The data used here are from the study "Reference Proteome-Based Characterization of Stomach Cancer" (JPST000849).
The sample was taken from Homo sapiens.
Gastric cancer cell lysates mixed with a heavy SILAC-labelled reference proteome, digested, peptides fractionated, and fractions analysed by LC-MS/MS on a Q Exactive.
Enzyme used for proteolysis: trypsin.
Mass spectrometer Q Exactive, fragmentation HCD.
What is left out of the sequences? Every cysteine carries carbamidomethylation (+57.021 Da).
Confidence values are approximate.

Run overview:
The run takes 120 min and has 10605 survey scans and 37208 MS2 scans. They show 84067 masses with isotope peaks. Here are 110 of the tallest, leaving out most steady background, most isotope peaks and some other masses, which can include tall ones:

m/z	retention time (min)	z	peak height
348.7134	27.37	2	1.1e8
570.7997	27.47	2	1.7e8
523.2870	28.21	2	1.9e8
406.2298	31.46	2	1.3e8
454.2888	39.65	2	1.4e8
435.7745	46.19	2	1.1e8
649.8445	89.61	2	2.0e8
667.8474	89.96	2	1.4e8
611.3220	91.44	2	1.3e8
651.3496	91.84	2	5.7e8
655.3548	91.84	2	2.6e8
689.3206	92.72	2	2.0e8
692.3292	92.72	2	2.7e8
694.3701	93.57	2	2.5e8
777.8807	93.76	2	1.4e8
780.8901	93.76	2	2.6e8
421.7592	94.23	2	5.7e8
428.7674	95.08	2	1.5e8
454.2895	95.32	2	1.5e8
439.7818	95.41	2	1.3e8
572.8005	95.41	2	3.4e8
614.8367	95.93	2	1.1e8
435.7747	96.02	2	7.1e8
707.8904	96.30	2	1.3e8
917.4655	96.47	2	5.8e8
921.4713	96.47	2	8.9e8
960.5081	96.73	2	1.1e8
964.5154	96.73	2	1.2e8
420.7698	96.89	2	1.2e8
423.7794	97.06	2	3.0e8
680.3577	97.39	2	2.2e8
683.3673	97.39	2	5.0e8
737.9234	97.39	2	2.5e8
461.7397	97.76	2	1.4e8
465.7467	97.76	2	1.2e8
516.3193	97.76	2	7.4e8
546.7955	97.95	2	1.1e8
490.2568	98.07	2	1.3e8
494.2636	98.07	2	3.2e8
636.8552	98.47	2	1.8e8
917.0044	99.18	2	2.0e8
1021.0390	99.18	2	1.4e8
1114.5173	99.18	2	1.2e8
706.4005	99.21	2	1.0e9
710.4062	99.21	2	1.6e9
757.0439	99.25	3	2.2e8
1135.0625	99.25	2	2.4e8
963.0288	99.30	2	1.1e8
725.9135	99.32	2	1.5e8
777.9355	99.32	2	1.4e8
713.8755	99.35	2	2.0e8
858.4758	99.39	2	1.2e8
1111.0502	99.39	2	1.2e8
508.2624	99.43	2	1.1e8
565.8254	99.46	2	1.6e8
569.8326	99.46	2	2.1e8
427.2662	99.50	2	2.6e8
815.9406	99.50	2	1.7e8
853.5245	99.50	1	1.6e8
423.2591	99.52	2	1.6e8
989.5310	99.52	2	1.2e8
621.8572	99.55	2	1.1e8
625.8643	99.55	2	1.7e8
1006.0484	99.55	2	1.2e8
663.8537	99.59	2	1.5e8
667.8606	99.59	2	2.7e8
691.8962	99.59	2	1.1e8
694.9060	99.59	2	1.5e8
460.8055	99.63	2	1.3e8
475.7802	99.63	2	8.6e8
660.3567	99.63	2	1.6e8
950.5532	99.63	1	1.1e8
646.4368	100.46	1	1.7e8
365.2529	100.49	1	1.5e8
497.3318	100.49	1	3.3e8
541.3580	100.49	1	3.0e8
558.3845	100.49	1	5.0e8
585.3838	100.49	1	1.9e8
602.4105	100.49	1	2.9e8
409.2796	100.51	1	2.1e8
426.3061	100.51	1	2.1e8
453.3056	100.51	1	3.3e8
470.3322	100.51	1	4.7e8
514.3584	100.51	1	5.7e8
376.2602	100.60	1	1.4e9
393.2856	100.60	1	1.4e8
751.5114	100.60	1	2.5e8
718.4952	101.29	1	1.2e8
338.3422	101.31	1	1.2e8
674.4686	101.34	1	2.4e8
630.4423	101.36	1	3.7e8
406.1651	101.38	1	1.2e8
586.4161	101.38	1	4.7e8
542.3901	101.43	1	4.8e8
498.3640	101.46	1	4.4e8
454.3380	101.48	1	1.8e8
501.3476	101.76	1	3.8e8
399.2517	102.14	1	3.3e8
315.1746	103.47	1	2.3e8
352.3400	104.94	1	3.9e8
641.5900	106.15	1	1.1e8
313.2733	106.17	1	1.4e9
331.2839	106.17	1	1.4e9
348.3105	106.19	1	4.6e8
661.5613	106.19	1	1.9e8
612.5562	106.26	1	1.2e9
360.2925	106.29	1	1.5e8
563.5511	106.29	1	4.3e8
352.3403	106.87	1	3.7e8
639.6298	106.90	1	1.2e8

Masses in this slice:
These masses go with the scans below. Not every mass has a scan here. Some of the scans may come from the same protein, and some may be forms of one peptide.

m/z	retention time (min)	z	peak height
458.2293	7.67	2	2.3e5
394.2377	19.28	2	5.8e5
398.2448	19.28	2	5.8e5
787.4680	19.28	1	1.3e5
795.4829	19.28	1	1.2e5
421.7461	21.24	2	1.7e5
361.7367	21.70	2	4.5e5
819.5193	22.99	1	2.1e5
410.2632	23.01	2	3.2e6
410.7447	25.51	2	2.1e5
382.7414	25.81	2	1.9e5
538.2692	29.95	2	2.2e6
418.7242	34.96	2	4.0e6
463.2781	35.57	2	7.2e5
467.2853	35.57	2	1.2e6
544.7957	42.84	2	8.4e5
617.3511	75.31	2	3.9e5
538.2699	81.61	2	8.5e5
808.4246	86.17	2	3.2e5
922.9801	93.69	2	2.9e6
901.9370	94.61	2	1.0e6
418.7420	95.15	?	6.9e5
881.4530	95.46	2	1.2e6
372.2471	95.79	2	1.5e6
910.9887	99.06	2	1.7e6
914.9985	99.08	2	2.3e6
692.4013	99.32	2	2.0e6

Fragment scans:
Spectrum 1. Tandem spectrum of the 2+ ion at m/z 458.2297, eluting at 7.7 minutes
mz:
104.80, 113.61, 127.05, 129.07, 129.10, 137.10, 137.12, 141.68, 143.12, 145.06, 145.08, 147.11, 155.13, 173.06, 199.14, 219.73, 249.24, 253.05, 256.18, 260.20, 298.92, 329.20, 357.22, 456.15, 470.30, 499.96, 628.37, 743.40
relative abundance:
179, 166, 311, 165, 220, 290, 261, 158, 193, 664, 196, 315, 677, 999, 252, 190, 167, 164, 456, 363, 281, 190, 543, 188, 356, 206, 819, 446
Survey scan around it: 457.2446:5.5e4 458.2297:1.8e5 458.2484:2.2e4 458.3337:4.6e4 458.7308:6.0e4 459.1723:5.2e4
Ions assigned: 137.12 = y1-H2O+ | 145.06 = a2+ | 155.13 = y1+ | 173.06 = b2+ | 256.18 = y2+ | 357.22 = y3+ | 470.30 = y4+ | 628.37 = y6+ | 743.40 = y7+
Peptide call: DGDGTITTK(+8.01)
Estimated probability: 99%

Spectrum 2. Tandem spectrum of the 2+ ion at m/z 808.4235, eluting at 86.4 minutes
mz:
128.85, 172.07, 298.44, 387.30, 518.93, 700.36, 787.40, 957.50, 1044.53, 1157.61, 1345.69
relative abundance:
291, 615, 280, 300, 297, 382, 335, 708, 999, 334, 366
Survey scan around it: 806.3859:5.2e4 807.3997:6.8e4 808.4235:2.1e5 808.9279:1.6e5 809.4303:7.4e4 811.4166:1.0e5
Ions assigned: 172.07 = b2+ | 700.36 = y7+ | 787.40 = y8+ | 957.50 = y10+ | 1044.53 = y11+ | 1157.61 = y12+ | 1345.69 = y14+
Peptide call: GNVSTISGLSSQTTGAK(+8.01)
Estimated probability: 90%

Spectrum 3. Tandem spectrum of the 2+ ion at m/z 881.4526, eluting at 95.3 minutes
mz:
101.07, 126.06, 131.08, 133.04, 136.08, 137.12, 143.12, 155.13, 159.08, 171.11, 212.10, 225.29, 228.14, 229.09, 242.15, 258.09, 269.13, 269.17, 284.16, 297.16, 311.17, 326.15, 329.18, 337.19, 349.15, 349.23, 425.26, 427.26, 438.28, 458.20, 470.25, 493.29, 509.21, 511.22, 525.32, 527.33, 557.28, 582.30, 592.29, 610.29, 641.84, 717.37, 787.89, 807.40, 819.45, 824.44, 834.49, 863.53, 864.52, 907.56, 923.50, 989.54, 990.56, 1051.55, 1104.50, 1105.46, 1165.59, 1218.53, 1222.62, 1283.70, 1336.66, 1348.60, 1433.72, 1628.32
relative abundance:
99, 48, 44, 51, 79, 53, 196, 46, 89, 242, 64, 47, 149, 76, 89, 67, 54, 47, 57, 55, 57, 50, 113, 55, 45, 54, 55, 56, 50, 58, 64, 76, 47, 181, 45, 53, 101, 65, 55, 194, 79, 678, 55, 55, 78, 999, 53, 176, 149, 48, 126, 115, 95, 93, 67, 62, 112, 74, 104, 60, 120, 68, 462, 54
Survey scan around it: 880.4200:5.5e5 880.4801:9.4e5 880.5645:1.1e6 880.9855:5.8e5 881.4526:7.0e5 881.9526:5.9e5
Ions assigned: 131.08 = int GT-CO | 143.12 = a2+ | 159.08 = int GT | 171.11 = b2+ | 212.10 = int PGG | 228.14 = b3+ | 229.09 = int GGGG | 269.13 = int PGGG | 311.17 = b4-H2O+ | 326.15 = int PGGGG | 329.18 = b4+ | 470.25 = y4+ | 557.28 = y5+ | 717.37 = y17++ | 787.89 = y19-NH3++ | 807.40 = y8-NH3+ | 824.44 = y8+ | 923.50 = y9+ | 1051.55 = y11+ | 1165.59 = y13+ | 1222.62 = y14+ | 1336.66 = y16+ | 1433.72 = y17+
Peptide call: AVGTPGGGGGGAVPGISAMSR(+6.02)
Estimated probability: 99%

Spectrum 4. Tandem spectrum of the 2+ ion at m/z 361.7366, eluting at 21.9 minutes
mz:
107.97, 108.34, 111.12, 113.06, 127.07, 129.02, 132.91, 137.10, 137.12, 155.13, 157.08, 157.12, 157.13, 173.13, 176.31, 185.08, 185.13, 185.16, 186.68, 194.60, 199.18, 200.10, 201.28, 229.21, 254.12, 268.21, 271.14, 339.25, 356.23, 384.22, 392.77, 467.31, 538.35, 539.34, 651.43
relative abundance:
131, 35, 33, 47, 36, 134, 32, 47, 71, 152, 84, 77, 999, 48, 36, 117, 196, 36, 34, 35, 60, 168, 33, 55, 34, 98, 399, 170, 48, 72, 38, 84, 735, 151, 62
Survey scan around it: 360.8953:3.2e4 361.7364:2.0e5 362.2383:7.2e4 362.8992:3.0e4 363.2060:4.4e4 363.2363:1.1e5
Ions assigned: 137.12 = y1-H2O+ | 155.13 = y1+ | 157.13 = a2+ | 185.13 = b2+ | 200.10 = int AQ | 268.21 = y2+ | 271.14 = int AQA | 339.25 = y3+ | 356.23 = a4+ | 384.22 = b4+ | 467.31 = y4+ | 538.35 = y5+ | 651.43 = y6+
Peptide call: ALAQALK(+8.01)
Estimated probability: 70%
Alternatives: ALAQAIK(+8.01) (30%)

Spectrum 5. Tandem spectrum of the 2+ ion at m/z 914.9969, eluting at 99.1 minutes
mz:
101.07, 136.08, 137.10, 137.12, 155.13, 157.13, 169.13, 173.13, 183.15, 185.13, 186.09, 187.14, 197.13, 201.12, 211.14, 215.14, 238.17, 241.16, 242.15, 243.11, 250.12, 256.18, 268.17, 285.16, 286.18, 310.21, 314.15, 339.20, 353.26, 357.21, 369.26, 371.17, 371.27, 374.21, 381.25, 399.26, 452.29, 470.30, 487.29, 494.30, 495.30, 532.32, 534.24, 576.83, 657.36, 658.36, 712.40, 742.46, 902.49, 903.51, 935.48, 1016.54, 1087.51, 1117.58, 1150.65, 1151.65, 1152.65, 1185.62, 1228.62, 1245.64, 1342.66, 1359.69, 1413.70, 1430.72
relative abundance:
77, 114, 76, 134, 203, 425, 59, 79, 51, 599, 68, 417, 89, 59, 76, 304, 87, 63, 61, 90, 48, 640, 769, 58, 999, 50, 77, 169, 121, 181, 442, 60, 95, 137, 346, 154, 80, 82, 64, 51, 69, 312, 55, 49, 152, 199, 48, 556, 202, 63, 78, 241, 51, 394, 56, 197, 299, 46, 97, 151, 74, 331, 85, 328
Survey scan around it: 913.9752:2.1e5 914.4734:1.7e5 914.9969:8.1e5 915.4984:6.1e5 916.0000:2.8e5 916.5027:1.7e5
Ions assigned: 101.07 = imm Q | 136.08 = imm Y | 137.12 = y1-H2O+ | 155.13 = y1+ | 157.13 = a2+ | 183.15 = int PL-CO | 185.13 = b2+ | 186.09 = int AN | 187.14 = int IT-CO | 197.13 = int IT-H2O | 211.14 = int PL | 215.14 = int IT | 238.17 = y2-H2O+ | 243.11 = int NQ | 256.18 = y2+ | 268.17 = b3-H2O+ | 286.18 = b3+ | 314.15 = int ANQ | 369.26 = y3+ | 371.17 = int CPL | 371.27 = a4+ | 374.21 = int PLY | 381.25 = b4-H2O+ | 399.26 = b4+ | 452.29 = b5-H2O+ | 470.30 = b5+ | 487.29 = int PLYI | 532.32 = y4+ | 534.24 = int CPLY | 712.40 = b7+ | 742.46 = y6+ | 902.49 = y7+ | 1016.54 = y8+ | 1117.58 = y9+ | 1228.62 = y10-NH3+ | 1245.64 = y10+ | 1342.66 = y11-NH3+ | 1359.69 = y11+ | 1413.70 = y12-NH3+ | 1430.72 = y12+
Peptide call: AITIANQTNCPLYITK(+8.01)
Estimated probability: 90%

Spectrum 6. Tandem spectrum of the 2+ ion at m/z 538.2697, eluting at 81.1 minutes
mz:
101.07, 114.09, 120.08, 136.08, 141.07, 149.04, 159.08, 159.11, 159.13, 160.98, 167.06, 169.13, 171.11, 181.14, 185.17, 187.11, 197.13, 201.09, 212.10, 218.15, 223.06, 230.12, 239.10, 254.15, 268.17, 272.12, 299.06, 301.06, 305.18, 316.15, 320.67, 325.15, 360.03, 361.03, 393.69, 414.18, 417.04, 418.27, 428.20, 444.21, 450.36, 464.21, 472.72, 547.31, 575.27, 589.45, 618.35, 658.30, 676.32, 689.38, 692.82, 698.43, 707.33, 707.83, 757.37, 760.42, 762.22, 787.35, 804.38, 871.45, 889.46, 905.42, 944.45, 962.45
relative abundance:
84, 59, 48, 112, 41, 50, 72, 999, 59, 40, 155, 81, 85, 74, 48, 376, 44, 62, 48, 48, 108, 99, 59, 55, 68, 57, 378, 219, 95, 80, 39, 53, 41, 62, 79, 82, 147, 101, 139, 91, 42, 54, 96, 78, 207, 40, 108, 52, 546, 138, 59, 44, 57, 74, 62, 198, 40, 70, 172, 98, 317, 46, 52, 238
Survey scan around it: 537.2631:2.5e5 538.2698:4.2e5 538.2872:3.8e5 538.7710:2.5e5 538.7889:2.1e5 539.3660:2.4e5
Ions assigned: 101.07 = imm Q | 120.08 = imm F | 171.11 = b2+ | 181.14 = y1+ | 254.15 = b3-H2O+ | 268.17 = y2+ | 393.69 = y6-H2O++ | 428.20 = y3+ | 444.21 = y7-H2O++ | 472.72 = y8-H2O++ | 575.27 = y4+ | 658.30 = y5-H2O+ | 676.32 = y5+ | 787.35 = y6-NH3+ | 804.38 = y6+ | 905.42 = y7+ | 962.45 = y8+
Peptide call: LGTQTFCSR(+6.02)
Estimated probability: 99%

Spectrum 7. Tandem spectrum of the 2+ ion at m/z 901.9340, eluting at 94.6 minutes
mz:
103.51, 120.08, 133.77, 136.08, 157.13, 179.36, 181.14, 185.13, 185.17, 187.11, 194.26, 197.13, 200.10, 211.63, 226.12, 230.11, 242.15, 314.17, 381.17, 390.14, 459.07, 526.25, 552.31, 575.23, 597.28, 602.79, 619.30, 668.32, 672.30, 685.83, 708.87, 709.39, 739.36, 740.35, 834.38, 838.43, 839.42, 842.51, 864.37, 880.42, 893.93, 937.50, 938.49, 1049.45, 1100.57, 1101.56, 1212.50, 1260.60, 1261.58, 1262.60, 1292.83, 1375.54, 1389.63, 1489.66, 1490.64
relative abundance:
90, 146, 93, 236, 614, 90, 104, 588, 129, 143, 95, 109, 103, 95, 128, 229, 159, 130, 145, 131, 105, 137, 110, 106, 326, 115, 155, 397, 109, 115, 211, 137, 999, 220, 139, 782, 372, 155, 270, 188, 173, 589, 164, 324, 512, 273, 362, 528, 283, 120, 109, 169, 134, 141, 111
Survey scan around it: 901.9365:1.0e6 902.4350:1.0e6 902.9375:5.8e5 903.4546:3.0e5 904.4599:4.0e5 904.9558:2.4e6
Ions assigned: 136.08 = imm Y | 157.13 = a2+ | 181.14 = y1+ | 185.13 = b2+ | 200.10 = int AQ | 230.11 = int TQ | 242.15 = int VAA | 314.17 = b3+ | 381.17 = y3-NH3+ | 390.14 = int TQC | 526.25 = y4+ | 597.28 = y5+ | 668.32 = y6+ | 739.36 = y7+ | 838.43 = y8+ | 937.50 = y9+ | 1100.57 = y10+ | 1260.60 = y11+
Peptide call: AIETQCYVVAAAQCGR(+6.02)
Estimated probability: 99%

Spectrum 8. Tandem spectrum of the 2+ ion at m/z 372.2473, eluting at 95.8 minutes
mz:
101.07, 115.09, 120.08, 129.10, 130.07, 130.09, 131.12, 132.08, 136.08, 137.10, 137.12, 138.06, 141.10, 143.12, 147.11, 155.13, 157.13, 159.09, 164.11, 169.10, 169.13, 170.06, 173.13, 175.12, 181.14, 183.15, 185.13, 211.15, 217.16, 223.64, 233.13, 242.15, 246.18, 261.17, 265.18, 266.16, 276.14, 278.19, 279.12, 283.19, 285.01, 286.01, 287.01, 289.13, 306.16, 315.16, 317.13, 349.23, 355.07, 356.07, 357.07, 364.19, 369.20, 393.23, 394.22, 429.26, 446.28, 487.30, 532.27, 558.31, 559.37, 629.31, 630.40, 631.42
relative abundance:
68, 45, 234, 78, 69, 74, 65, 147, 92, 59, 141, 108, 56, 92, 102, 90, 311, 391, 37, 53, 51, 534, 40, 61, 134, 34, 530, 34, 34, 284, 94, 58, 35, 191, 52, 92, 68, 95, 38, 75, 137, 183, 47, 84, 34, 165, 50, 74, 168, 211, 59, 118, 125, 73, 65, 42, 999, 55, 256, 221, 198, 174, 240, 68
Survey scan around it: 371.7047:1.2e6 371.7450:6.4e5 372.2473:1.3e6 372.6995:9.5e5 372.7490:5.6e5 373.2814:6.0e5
Ions assigned: 157.13 = a2+ | 164.11 = y1-NH3+ | 181.14 = y1+ | 185.13 = b2+ | 223.64 = y4++ | 261.17 = y2-NH3+ | 278.19 = y2+ | 349.23 = y3+ | 429.26 = y4-NH3+ | 446.28 = y4+ | 559.37 = y5+ | 630.40 = y6+
Peptide call: IALPAPR(+6.02)
Estimated probability: 99%

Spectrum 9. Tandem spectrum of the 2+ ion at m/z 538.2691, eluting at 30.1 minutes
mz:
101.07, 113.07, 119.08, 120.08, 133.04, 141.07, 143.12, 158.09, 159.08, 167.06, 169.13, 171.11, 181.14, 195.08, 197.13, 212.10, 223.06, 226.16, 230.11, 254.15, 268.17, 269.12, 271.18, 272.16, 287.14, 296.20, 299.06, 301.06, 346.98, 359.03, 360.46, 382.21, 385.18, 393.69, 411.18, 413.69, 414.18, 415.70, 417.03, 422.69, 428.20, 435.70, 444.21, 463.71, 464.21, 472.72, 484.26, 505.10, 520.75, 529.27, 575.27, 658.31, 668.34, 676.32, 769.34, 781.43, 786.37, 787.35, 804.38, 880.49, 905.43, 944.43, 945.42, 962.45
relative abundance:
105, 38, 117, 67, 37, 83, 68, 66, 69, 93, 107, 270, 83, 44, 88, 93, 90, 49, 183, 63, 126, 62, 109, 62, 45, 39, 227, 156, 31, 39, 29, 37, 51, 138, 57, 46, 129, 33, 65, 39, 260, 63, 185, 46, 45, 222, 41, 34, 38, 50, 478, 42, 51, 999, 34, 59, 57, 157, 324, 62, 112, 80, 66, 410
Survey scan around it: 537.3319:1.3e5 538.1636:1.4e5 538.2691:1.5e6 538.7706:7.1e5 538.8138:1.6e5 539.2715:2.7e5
The same precursor as scan 6, but 51 min earlier. Shared peaks include scan 6's y1+, y2+, y3+, y4+, y5+, y6+, y7+ and y8+.
Ions assigned: 101.07 = imm Q | 120.08 = imm F | 133.04 = imm C(cam) | 141.07 = int GT-H2O | 143.12 = a2+ | 159.08 = int GT | 171.11 = b2+ | 181.14 = y1+ | 212.10 = int TQ-H2O | 230.11 = int TQ | 254.15 = b3-H2O+ | 268.17 = y2+ | 269.12 = int GTQ-H2O | 272.16 = b3+ | 287.14 = int GTQ | 382.21 = b4-H2O+ | 393.69 = y6-H2O++ | 411.18 = y3-NH3+ | 428.20 = y3+ | 444.21 = y7-H2O++ | 472.72 = y8-H2O++ | 529.27 = precursor-H2O++ | 575.27 = y4+ | 658.31 = y5-H2O+ | 676.32 = y5+ | 786.37 = y6-H2O+ | 787.35 = y6-NH3+ | 804.38 = y6+ | 905.43 = y7+ | 944.43 = y8-H2O+ | 945.42 = y8-NH3+ | 962.45 = y8+
Peptide call: LGTQTFCSR(+6.02)
Estimated probability: 99%

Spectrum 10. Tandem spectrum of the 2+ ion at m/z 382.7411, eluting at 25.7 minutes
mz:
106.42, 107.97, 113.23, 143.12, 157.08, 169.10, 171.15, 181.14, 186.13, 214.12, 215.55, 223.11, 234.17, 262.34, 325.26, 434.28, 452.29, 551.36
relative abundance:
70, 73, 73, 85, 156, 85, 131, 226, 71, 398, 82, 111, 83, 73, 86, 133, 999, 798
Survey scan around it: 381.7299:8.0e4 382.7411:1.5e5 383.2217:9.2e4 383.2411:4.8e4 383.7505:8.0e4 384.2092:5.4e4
Ions assigned: 181.14 = y1+ | 186.13 = a3+ | 214.12 = b3+ | 434.28 = y4-H2O+ | 452.29 = y4+ | 551.36 = y5+
Peptide call: GGVVGTLR(+6.02)
Estimated probability: 65%

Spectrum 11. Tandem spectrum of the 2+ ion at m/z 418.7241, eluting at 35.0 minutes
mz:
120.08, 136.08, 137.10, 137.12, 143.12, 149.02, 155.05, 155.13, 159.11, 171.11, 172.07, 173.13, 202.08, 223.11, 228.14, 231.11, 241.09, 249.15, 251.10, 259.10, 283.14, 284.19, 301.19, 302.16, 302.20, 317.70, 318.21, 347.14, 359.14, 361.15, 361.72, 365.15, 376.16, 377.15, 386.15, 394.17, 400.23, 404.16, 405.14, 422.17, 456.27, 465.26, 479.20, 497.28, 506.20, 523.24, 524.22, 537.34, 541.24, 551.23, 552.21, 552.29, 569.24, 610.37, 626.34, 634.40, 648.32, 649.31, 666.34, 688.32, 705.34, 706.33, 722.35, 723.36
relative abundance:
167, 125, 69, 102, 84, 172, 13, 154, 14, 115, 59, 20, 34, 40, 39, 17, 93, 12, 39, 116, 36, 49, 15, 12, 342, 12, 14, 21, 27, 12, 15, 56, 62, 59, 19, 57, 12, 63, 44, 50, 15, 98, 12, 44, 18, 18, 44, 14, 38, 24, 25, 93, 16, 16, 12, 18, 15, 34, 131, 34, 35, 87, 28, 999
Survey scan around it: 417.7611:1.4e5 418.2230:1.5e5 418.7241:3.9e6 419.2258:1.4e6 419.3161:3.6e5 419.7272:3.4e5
Ions assigned: 120.08 = imm F | 136.08 = imm Y | 137.12 = y1-H2O+ | 143.12 = a2+ | 155.13 = y1+ | 171.11 = b2+ | 172.07 = int GN | 202.08 = int NS | 223.11 = int SY-CO | 241.09 = int GNS-H2O | 251.10 = int SY | 259.10 = int GNS | 284.19 = y2-H2O+ | 302.20 = y2+ | 347.14 = int NSY-H2O | 365.15 = int NSY | 422.17 = int GNSY | 465.26 = y3+ | 552.29 = y4+ | 648.32 = y5-H2O+ | 649.31 = y5-NH3+ | 666.34 = y5+ | 706.33 = y6-NH3+ | 723.36 = y6+
Peptide call: IGNSYFK(+8.01)
Estimated probability: 99%

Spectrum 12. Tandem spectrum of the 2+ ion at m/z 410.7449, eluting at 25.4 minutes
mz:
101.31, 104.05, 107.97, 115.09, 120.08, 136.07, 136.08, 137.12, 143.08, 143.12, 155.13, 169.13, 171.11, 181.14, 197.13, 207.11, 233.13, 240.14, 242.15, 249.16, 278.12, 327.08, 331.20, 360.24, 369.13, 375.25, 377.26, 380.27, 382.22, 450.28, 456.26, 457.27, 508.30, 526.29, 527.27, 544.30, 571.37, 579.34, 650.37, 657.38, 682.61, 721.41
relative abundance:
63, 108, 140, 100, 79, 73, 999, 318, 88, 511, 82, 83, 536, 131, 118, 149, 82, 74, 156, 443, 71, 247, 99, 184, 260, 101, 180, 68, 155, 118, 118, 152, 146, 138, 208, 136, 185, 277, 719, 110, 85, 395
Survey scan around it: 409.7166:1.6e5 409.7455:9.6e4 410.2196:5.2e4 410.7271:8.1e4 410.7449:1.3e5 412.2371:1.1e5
Ions assigned: 104.05 = imm M | 143.12 = a2+ | 171.11 = b2+ | 181.14 = y1+ | 242.15 = b3+ | 360.24 = y3-NH3+ | 377.26 = y3+ | 508.30 = y4+ | 579.34 = y5+ | 650.37 = y6+ | 721.41 = y7+
Peptide call: VAAAMPVR(+6.02)
Estimated probability: 99%

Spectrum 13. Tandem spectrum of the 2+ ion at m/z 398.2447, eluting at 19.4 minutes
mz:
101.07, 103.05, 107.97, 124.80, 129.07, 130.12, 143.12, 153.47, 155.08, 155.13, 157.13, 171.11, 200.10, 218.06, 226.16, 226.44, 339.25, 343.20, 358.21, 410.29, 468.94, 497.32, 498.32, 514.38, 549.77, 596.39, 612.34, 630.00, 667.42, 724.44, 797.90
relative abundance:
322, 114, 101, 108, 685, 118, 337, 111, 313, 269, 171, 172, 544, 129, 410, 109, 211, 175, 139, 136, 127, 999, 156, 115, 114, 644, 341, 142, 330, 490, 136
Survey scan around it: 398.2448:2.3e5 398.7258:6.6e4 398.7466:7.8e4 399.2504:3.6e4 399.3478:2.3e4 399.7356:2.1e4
Ions assigned: 101.07 = a2+ | 129.07 = b2+ | 143.12 = int AV-CO | 155.13 = y1+ | 171.11 = int AV | 200.10 = b3+ | 226.16 = y2+ | 339.25 = y3+ | 343.20 = int SALA | 410.29 = y4+ | 497.32 = y5+ | 596.39 = y6+ | 667.42 = y7+ | 724.44 = y8+
Peptide call: AGAVSALAK(+8.01)
Estimated probability: 99%

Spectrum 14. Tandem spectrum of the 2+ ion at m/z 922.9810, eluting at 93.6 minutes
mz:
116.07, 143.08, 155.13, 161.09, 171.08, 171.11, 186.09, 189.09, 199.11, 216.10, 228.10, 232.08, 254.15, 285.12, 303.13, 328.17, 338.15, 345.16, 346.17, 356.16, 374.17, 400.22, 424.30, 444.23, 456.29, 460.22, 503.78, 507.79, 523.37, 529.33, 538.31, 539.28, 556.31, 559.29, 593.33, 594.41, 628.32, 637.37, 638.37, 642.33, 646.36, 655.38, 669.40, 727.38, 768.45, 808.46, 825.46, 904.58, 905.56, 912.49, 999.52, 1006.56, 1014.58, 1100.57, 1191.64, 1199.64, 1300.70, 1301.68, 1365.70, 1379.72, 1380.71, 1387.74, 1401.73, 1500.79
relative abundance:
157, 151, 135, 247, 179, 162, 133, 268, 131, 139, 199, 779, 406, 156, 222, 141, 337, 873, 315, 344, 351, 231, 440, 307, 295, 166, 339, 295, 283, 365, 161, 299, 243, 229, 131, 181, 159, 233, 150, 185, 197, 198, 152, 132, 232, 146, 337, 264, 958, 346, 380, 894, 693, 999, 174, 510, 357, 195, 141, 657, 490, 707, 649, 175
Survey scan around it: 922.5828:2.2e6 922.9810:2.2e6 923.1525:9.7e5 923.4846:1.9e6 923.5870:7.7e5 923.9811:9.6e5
Ions assigned: 155.13 = y1+ | 232.08 = b2+ | 285.12 = int SQS-H2O | 303.13 = int SQS | 345.16 = b3+ | 444.23 = b4+ | 456.29 = y4+ | 628.32 = b6-H2O+ | 642.33 = y13-NH3++ | 727.38 = b7-H2O+ | 825.46 = y8+ | 912.49 = y9+ | 999.52 = y10+ | 1100.57 = y11+ | 1199.64 = y12+ | 1300.70 = y13+ | 1401.73 = y14+
Peptide call: ACLVTTVTSSGPSQSTIK(+8.01)
Estimated probability: 99%

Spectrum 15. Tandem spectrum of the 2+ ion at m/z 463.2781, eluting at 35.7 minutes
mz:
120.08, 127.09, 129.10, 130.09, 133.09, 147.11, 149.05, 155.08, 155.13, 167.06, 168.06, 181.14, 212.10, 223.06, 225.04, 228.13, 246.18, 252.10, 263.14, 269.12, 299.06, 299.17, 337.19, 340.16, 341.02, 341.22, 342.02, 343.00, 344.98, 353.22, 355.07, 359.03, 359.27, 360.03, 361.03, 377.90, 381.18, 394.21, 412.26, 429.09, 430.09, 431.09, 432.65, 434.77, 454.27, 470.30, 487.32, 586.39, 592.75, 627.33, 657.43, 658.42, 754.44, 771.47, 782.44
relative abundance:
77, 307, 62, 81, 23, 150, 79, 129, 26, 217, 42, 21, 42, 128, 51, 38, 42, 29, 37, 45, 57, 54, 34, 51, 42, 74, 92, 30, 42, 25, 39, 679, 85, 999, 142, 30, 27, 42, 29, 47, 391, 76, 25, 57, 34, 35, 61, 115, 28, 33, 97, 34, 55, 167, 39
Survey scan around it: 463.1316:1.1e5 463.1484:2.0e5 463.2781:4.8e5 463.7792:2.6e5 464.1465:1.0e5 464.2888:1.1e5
Ions assigned: 127.09 = a2+ | 129.10 = y1-H2O+ | 130.09 = y1-NH3+ | 147.11 = y1+ | 155.08 = b2+ | 246.18 = y2+ | 252.10 = b3-NH3+ | 269.12 = b3+ | 299.17 = int AVQ | 340.16 = b4+ | 341.22 = int VQL | 359.27 = y3+ | 412.26 = int AVQL | 434.77 = y8++ | 454.27 = precursor-H2O++ | 470.30 = y4-NH3+ | 487.32 = y4+ | 586.39 = y5+ | 657.43 = y6+ | 754.44 = y7-NH3+ | 771.47 = y7+
Peptide call: GPNAVQLVK
Estimated probability: 99%

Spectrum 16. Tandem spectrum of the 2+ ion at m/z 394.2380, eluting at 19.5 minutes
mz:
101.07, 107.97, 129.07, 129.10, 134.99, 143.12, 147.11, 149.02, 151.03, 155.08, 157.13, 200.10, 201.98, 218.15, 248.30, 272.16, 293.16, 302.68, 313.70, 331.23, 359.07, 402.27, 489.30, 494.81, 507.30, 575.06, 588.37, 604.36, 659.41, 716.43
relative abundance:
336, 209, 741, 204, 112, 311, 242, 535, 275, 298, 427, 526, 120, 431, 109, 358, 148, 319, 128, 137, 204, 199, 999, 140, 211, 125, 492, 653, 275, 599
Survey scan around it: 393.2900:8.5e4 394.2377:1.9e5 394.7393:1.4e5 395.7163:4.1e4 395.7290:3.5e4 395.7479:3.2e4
Compared with scan 13, the neutral mass is about 8.01 Da lighter. Recurring here: scan 13's b2+ and b3+. Moved by the same mass: scan 13's y1+ to 147.11, y2+ to 218.15, y3+ to 331.23, y4+ to 402.27, y5+ to 489.30.
Ions assigned: 101.07 = a2+ | 129.07 = b2+ | 129.10 = y1-H2O+ | 147.11 = y1+ | 200.10 = b3+ | 218.15 = y2+ | 272.16 = int SAL | 331.23 = y3+ | 402.27 = y4+ | 489.30 = y5+ | 588.37 = y6+ | 659.41 = y7+ | 716.43 = y8+
Peptide call: AGAVSALAK
Estimated probability: 99%

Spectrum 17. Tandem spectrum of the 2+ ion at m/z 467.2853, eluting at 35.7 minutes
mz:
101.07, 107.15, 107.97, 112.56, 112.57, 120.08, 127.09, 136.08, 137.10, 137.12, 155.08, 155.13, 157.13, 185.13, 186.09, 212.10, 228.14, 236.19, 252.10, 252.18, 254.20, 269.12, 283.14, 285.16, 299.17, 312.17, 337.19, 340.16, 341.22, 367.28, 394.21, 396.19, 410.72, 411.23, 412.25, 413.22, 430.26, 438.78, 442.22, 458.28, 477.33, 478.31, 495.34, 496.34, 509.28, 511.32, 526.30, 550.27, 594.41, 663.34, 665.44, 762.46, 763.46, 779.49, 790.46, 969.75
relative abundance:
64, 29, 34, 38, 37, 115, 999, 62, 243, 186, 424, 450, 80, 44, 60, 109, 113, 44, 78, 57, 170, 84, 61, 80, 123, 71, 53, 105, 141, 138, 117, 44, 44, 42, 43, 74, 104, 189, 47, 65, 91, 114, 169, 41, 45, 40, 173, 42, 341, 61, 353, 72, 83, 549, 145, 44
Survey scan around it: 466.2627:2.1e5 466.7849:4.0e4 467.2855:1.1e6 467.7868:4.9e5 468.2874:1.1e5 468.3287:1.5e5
Relative to scan 15, the neutral mass is about 8.01 Da heavier. Shared peaks include that scan's b2+, b3+ and b4+. Shifted by that mass: that scan's y1+ to 155.13, y2+ to 254.20, y3+ to 367.28, y4+ to 495.34, y5+ to 594.41.
Ions assigned: 101.07 = imm Q | 127.09 = a2+ | 137.12 = y1-H2O+ | 155.08 = b2+ | 155.13 = y1+ | 186.09 = int NA | 212.10 = int PN | 228.14 = int VQ | 236.19 = y2-H2O+ | 252.10 = b3-NH3+ | 254.20 = y2+ | 269.12 = b3+ | 283.14 = int PNA | 285.16 = int NAV | 299.17 = int AVQ | 312.17 = a4+ | 340.16 = b4+ | 341.22 = int VQL | 367.28 = y3+ | 413.22 = int NAVQ | 430.26 = y8-NH3++ | 438.78 = y8++ | 458.28 = precursor-H2O++ | 477.33 = y4-H2O+ | 478.31 = y4-NH3+ | 495.34 = y4+ | 550.27 = b6-NH3+ | 594.41 = y5+ | 663.34 = b7-NH3+ | 665.44 = y6+ | 762.46 = y7-NH3+ | 779.49 = y7+
Peptide call: GPNAVQLVK(+8.01)
Estimated probability: 99%

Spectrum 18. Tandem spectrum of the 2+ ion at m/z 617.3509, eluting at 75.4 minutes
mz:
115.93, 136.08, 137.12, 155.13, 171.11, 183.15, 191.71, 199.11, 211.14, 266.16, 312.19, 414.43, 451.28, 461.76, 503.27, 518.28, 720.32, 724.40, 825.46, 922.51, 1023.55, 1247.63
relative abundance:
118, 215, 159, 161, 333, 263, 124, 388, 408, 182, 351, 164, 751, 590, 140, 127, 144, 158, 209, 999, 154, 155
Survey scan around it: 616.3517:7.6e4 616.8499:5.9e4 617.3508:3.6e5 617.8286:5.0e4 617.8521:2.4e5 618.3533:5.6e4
Ions assigned: 137.12 = y1-H2O+ | 155.13 = y1+ | 171.11 = int PT-CO | 183.15 = a2+ | 199.11 = int PT | 211.14 = b2+ | 266.16 = y2-NH3+ | 312.19 = b3+ | 451.28 = y4+ | 461.76 = y9++ | 503.27 = y10-H2O++ | 724.40 = y7+ | 825.46 = y8+ | 922.51 = y9+ | 1023.55 = y10+
Peptide call: LPTPTSSVPAQK(+8.01)
Estimated probability: 99%

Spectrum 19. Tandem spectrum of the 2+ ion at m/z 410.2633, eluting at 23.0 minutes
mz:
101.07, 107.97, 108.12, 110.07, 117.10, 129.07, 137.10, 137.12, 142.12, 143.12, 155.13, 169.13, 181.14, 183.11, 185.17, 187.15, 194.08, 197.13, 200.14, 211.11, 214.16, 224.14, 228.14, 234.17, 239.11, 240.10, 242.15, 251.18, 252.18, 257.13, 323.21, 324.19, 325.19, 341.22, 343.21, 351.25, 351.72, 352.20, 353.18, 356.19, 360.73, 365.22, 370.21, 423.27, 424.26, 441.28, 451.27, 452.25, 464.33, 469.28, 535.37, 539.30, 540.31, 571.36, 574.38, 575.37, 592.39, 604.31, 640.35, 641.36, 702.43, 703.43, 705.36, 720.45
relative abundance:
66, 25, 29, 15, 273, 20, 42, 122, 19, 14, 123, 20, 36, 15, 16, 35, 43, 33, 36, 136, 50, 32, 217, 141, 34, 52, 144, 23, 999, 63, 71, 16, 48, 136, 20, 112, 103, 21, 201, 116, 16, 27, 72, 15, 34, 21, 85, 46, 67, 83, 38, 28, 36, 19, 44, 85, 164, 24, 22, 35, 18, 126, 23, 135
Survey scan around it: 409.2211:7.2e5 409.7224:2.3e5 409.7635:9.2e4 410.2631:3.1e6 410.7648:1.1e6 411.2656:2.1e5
Ions assigned: 101.07 = imm Q | 137.12 = y1-H2O+ | 155.13 = y1+ | 169.13 = int VP-CO | 197.13 = int VP | 200.14 = a2+ | 211.11 = b2-NH3+ | 214.16 = int QL-CO | 228.14 = b2+ | 234.17 = y2-H2O+ | 242.15 = int QL | 252.18 = y2+ | 257.13 = int QQ | 341.22 = int QLV | 351.25 = y3+ | 356.19 = b3+ | 360.73 = y6++ | 370.21 = int QQL | 441.28 = a4+ | 451.27 = b4-H2O+ | 452.25 = b4-NH3+ | 464.33 = y4+ | 469.28 = b4+ | 575.37 = y5-NH3+ | 592.39 = y5+ | 703.43 = y6-NH3+ | 720.45 = y6+
Peptide call: VQQLVPK(+8.01)
Estimated probability: 99%

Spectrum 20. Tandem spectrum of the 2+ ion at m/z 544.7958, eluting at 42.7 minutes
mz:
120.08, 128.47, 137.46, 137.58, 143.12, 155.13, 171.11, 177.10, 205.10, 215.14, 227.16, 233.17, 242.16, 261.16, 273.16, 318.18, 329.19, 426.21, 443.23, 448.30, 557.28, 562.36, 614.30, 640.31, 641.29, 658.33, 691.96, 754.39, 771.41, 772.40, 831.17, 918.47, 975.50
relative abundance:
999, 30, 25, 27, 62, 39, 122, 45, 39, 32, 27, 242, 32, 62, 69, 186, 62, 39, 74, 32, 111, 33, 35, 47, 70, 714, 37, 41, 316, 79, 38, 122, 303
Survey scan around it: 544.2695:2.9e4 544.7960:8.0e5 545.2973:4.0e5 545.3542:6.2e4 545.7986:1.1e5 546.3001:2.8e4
Ions assigned: 120.08 = imm F | 143.12 = a2+ | 155.13 = y1+ | 171.11 = b2+ | 177.10 = int GF-CO | 205.10 = int GF | 215.14 = int IT | 233.17 = int FI-CO | 242.16 = y2+ | 261.16 = int FI | 318.18 = b3+ | 329.19 = y3+ | 426.21 = y4-NH3+ | 443.23 = y4+ | 557.28 = y5+ | 640.31 = y6-H2O+ | 641.29 = y6-NH3+ | 658.33 = y6+ | 754.39 = y7-NH3+ | 771.41 = y7+ | 918.47 = y8+ | 975.50 = y9+
Peptide call: LGFITNNSSK(+8.01)
Estimated probability: 99%

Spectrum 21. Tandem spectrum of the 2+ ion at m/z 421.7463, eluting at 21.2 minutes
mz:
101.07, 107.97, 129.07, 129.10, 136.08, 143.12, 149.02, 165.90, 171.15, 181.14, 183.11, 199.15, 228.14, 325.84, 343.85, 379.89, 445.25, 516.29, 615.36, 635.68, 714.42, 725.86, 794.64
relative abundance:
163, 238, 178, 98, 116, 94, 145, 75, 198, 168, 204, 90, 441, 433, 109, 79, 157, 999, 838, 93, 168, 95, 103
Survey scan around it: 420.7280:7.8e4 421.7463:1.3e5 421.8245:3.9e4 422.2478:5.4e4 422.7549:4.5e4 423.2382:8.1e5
Ions assigned: 101.07 = a2+ | 129.07 = b2+ | 136.08 = imm Y | 171.15 = int VV-CO | 181.14 = y1+ | 199.15 = int VV | 228.14 = b3+ | 445.25 = y3+ | 516.29 = y4+ | 615.36 = y5+ | 714.42 = y6+
Peptide call: GAVVATYR(+6.02)
Estimated probability: 99%

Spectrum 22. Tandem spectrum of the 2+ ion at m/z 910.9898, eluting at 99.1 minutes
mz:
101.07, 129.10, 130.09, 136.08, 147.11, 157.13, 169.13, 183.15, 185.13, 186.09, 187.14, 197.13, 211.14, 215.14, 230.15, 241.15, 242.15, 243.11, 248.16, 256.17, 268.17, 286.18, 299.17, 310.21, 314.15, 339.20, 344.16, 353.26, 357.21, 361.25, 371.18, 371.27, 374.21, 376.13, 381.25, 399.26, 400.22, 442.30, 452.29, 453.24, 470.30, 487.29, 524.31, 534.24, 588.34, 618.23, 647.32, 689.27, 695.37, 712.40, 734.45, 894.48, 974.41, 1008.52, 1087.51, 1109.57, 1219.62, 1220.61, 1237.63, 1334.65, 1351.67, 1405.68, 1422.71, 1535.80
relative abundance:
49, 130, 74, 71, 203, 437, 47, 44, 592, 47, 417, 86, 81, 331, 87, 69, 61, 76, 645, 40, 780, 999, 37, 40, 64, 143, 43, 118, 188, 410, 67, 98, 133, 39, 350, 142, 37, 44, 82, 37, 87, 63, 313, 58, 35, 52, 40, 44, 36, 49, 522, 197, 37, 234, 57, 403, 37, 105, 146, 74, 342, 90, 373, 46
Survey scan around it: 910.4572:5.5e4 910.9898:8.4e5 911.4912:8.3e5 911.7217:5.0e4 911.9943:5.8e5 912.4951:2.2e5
Compared with scan 5, the neutral mass is about 8.01 Da lighter. Recurring here: scan 5's b2+, b3+, b4+, b5+ and b7+. Shifted by that mass: scan 5's y1+ to 147.11, y2+ to 248.16, y3+ to 361.25, y4+ to 524.31, y6+ to 734.45.
Ions assigned: 101.07 = imm Q | 129.10 = y1-H2O+ | 130.09 = y1-NH3+ | 136.08 = imm Y | 147.11 = y1+ | 157.13 = a2+ | 183.15 = int PL-CO | 185.13 = b2+ | 186.09 = int AN | 187.14 = int IT-CO | 197.13 = int IT-H2O | 211.14 = int PL | 215.14 = int IT | 230.15 = y2-H2O+ | 243.11 = int NQ | 248.16 = y2+ | 268.17 = b3-H2O+ | 286.18 = b3+ | 299.17 = int IAN | 314.15 = int ANQ | 344.16 = int NQT | 361.25 = y3+ | 371.18 = int CPL | 371.27 = a4+ | 374.21 = int PLY | 376.13 = int TNC | 381.25 = b4-H2O+ | 399.26 = b4+ | 400.22 = int TIAN | 442.30 = a5+ | 452.29 = b5-H2O+ | 470.30 = b5+ | 487.29 = int PLYI | 524.31 = y4+ | 534.24 = int CPLY | 588.34 = int PLYIT | 695.37 = b7-NH3+ | 712.40 = b7+ | 734.45 = y6+ | 894.48 = y7+ | 1008.52 = y8+ | 1087.51 = b10+ | 1109.57 = y9+ | 1219.62 = y10-H2O+ | 1220.61 = y10-NH3+ | 1237.63 = y10+ | 1334.65 = y11-NH3+ | 1351.67 = y11+ | 1405.68 = y12-NH3+ | 1422.71 = y12+ | 1535.80 = y13+
Peptide call: AITIANQTNCPLYITK
Estimated probability: 90%

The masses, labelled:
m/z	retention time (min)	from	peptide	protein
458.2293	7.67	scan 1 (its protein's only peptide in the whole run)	DGDGTITTK(+8.01)	CALM1 (rests on one peptide)
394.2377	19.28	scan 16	AGAVSALAK	COPG1
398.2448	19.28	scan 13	AGAVSALAK(+8.01)	COPG1
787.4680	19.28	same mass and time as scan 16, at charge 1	AGAVSALAK	COPG1
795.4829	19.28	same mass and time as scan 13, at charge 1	AGAVSALAK(+8.01)	COPG1
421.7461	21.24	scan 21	GAVVATYR(+6.02)	NIT1
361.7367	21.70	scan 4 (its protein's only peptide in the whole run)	ALAQALK(+8.01) (I or L uncertain)	EPB41L3 (or a close relative) (rests on one peptide)
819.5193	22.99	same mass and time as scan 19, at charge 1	VQQLVPK(+8.01)	ACTN4
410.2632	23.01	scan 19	VQQLVPK(+8.01)	ACTN4
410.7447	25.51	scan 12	VAAAMPVR(+6.02)	SNW1
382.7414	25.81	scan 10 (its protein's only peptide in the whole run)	GGVVGTLR(+6.02) (uncertain)	HGH1, if the peptide is right (rests on one peptide)
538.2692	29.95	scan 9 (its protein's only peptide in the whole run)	LGTQTFCSR(+6.02)	ESYT1 (rests on one peptide)
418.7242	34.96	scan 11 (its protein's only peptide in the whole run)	IGNSYFK(+8.01)	STIP1 (rests on one peptide)
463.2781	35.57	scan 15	GPNAVQLVK	HUWE1
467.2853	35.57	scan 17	GPNAVQLVK(+8.01)	HUWE1
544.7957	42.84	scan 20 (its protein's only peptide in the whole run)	LGFITNNSSK(+8.01)	PGP (rests on one peptide)
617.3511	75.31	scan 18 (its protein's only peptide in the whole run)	LPTPTSSVPAQK(+8.01)	WAC (rests on one peptide)
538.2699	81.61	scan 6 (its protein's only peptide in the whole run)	LGTQTFCSR(+6.02)	ESYT1 (rests on one peptide)
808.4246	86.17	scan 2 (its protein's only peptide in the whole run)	GNVSTISGLSSQTTGAK(+8.01)	NBEA (rests on one peptide)
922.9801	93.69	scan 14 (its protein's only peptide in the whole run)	ACLVTTVTSSGPSQSTIK(+8.01)	WDR11 (rests on one peptide)
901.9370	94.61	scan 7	AIETQCYVVAAAQCGR(+6.02)	NIT1
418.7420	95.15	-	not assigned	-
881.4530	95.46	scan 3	AVGTPGGGGGGAVPGISAMSR(+6.02)	PRRC2A
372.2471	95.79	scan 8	IALPAPR(+6.02)	HUWE1
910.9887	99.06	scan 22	AITIANQTNCPLYITK	DPYSL2
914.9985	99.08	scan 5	AITIANQTNCPLYITK(+8.01)	DPYSL2
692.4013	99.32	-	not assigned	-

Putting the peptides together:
- Scans 7 and 21: 2 peptides of Deaminated glutathione amidase (NIT1, Q86X76). These scans cover residues 153-160 and 246-261 of its 327 residues.
- Scans 8, 15 and 17: 2 peptides of E3 ubiquitin-protein ligase HUWE1 (HUWE1, Q7Z6Z7). These scans cover residues 1895-1901 and 1918-1926 of its 4374 residues.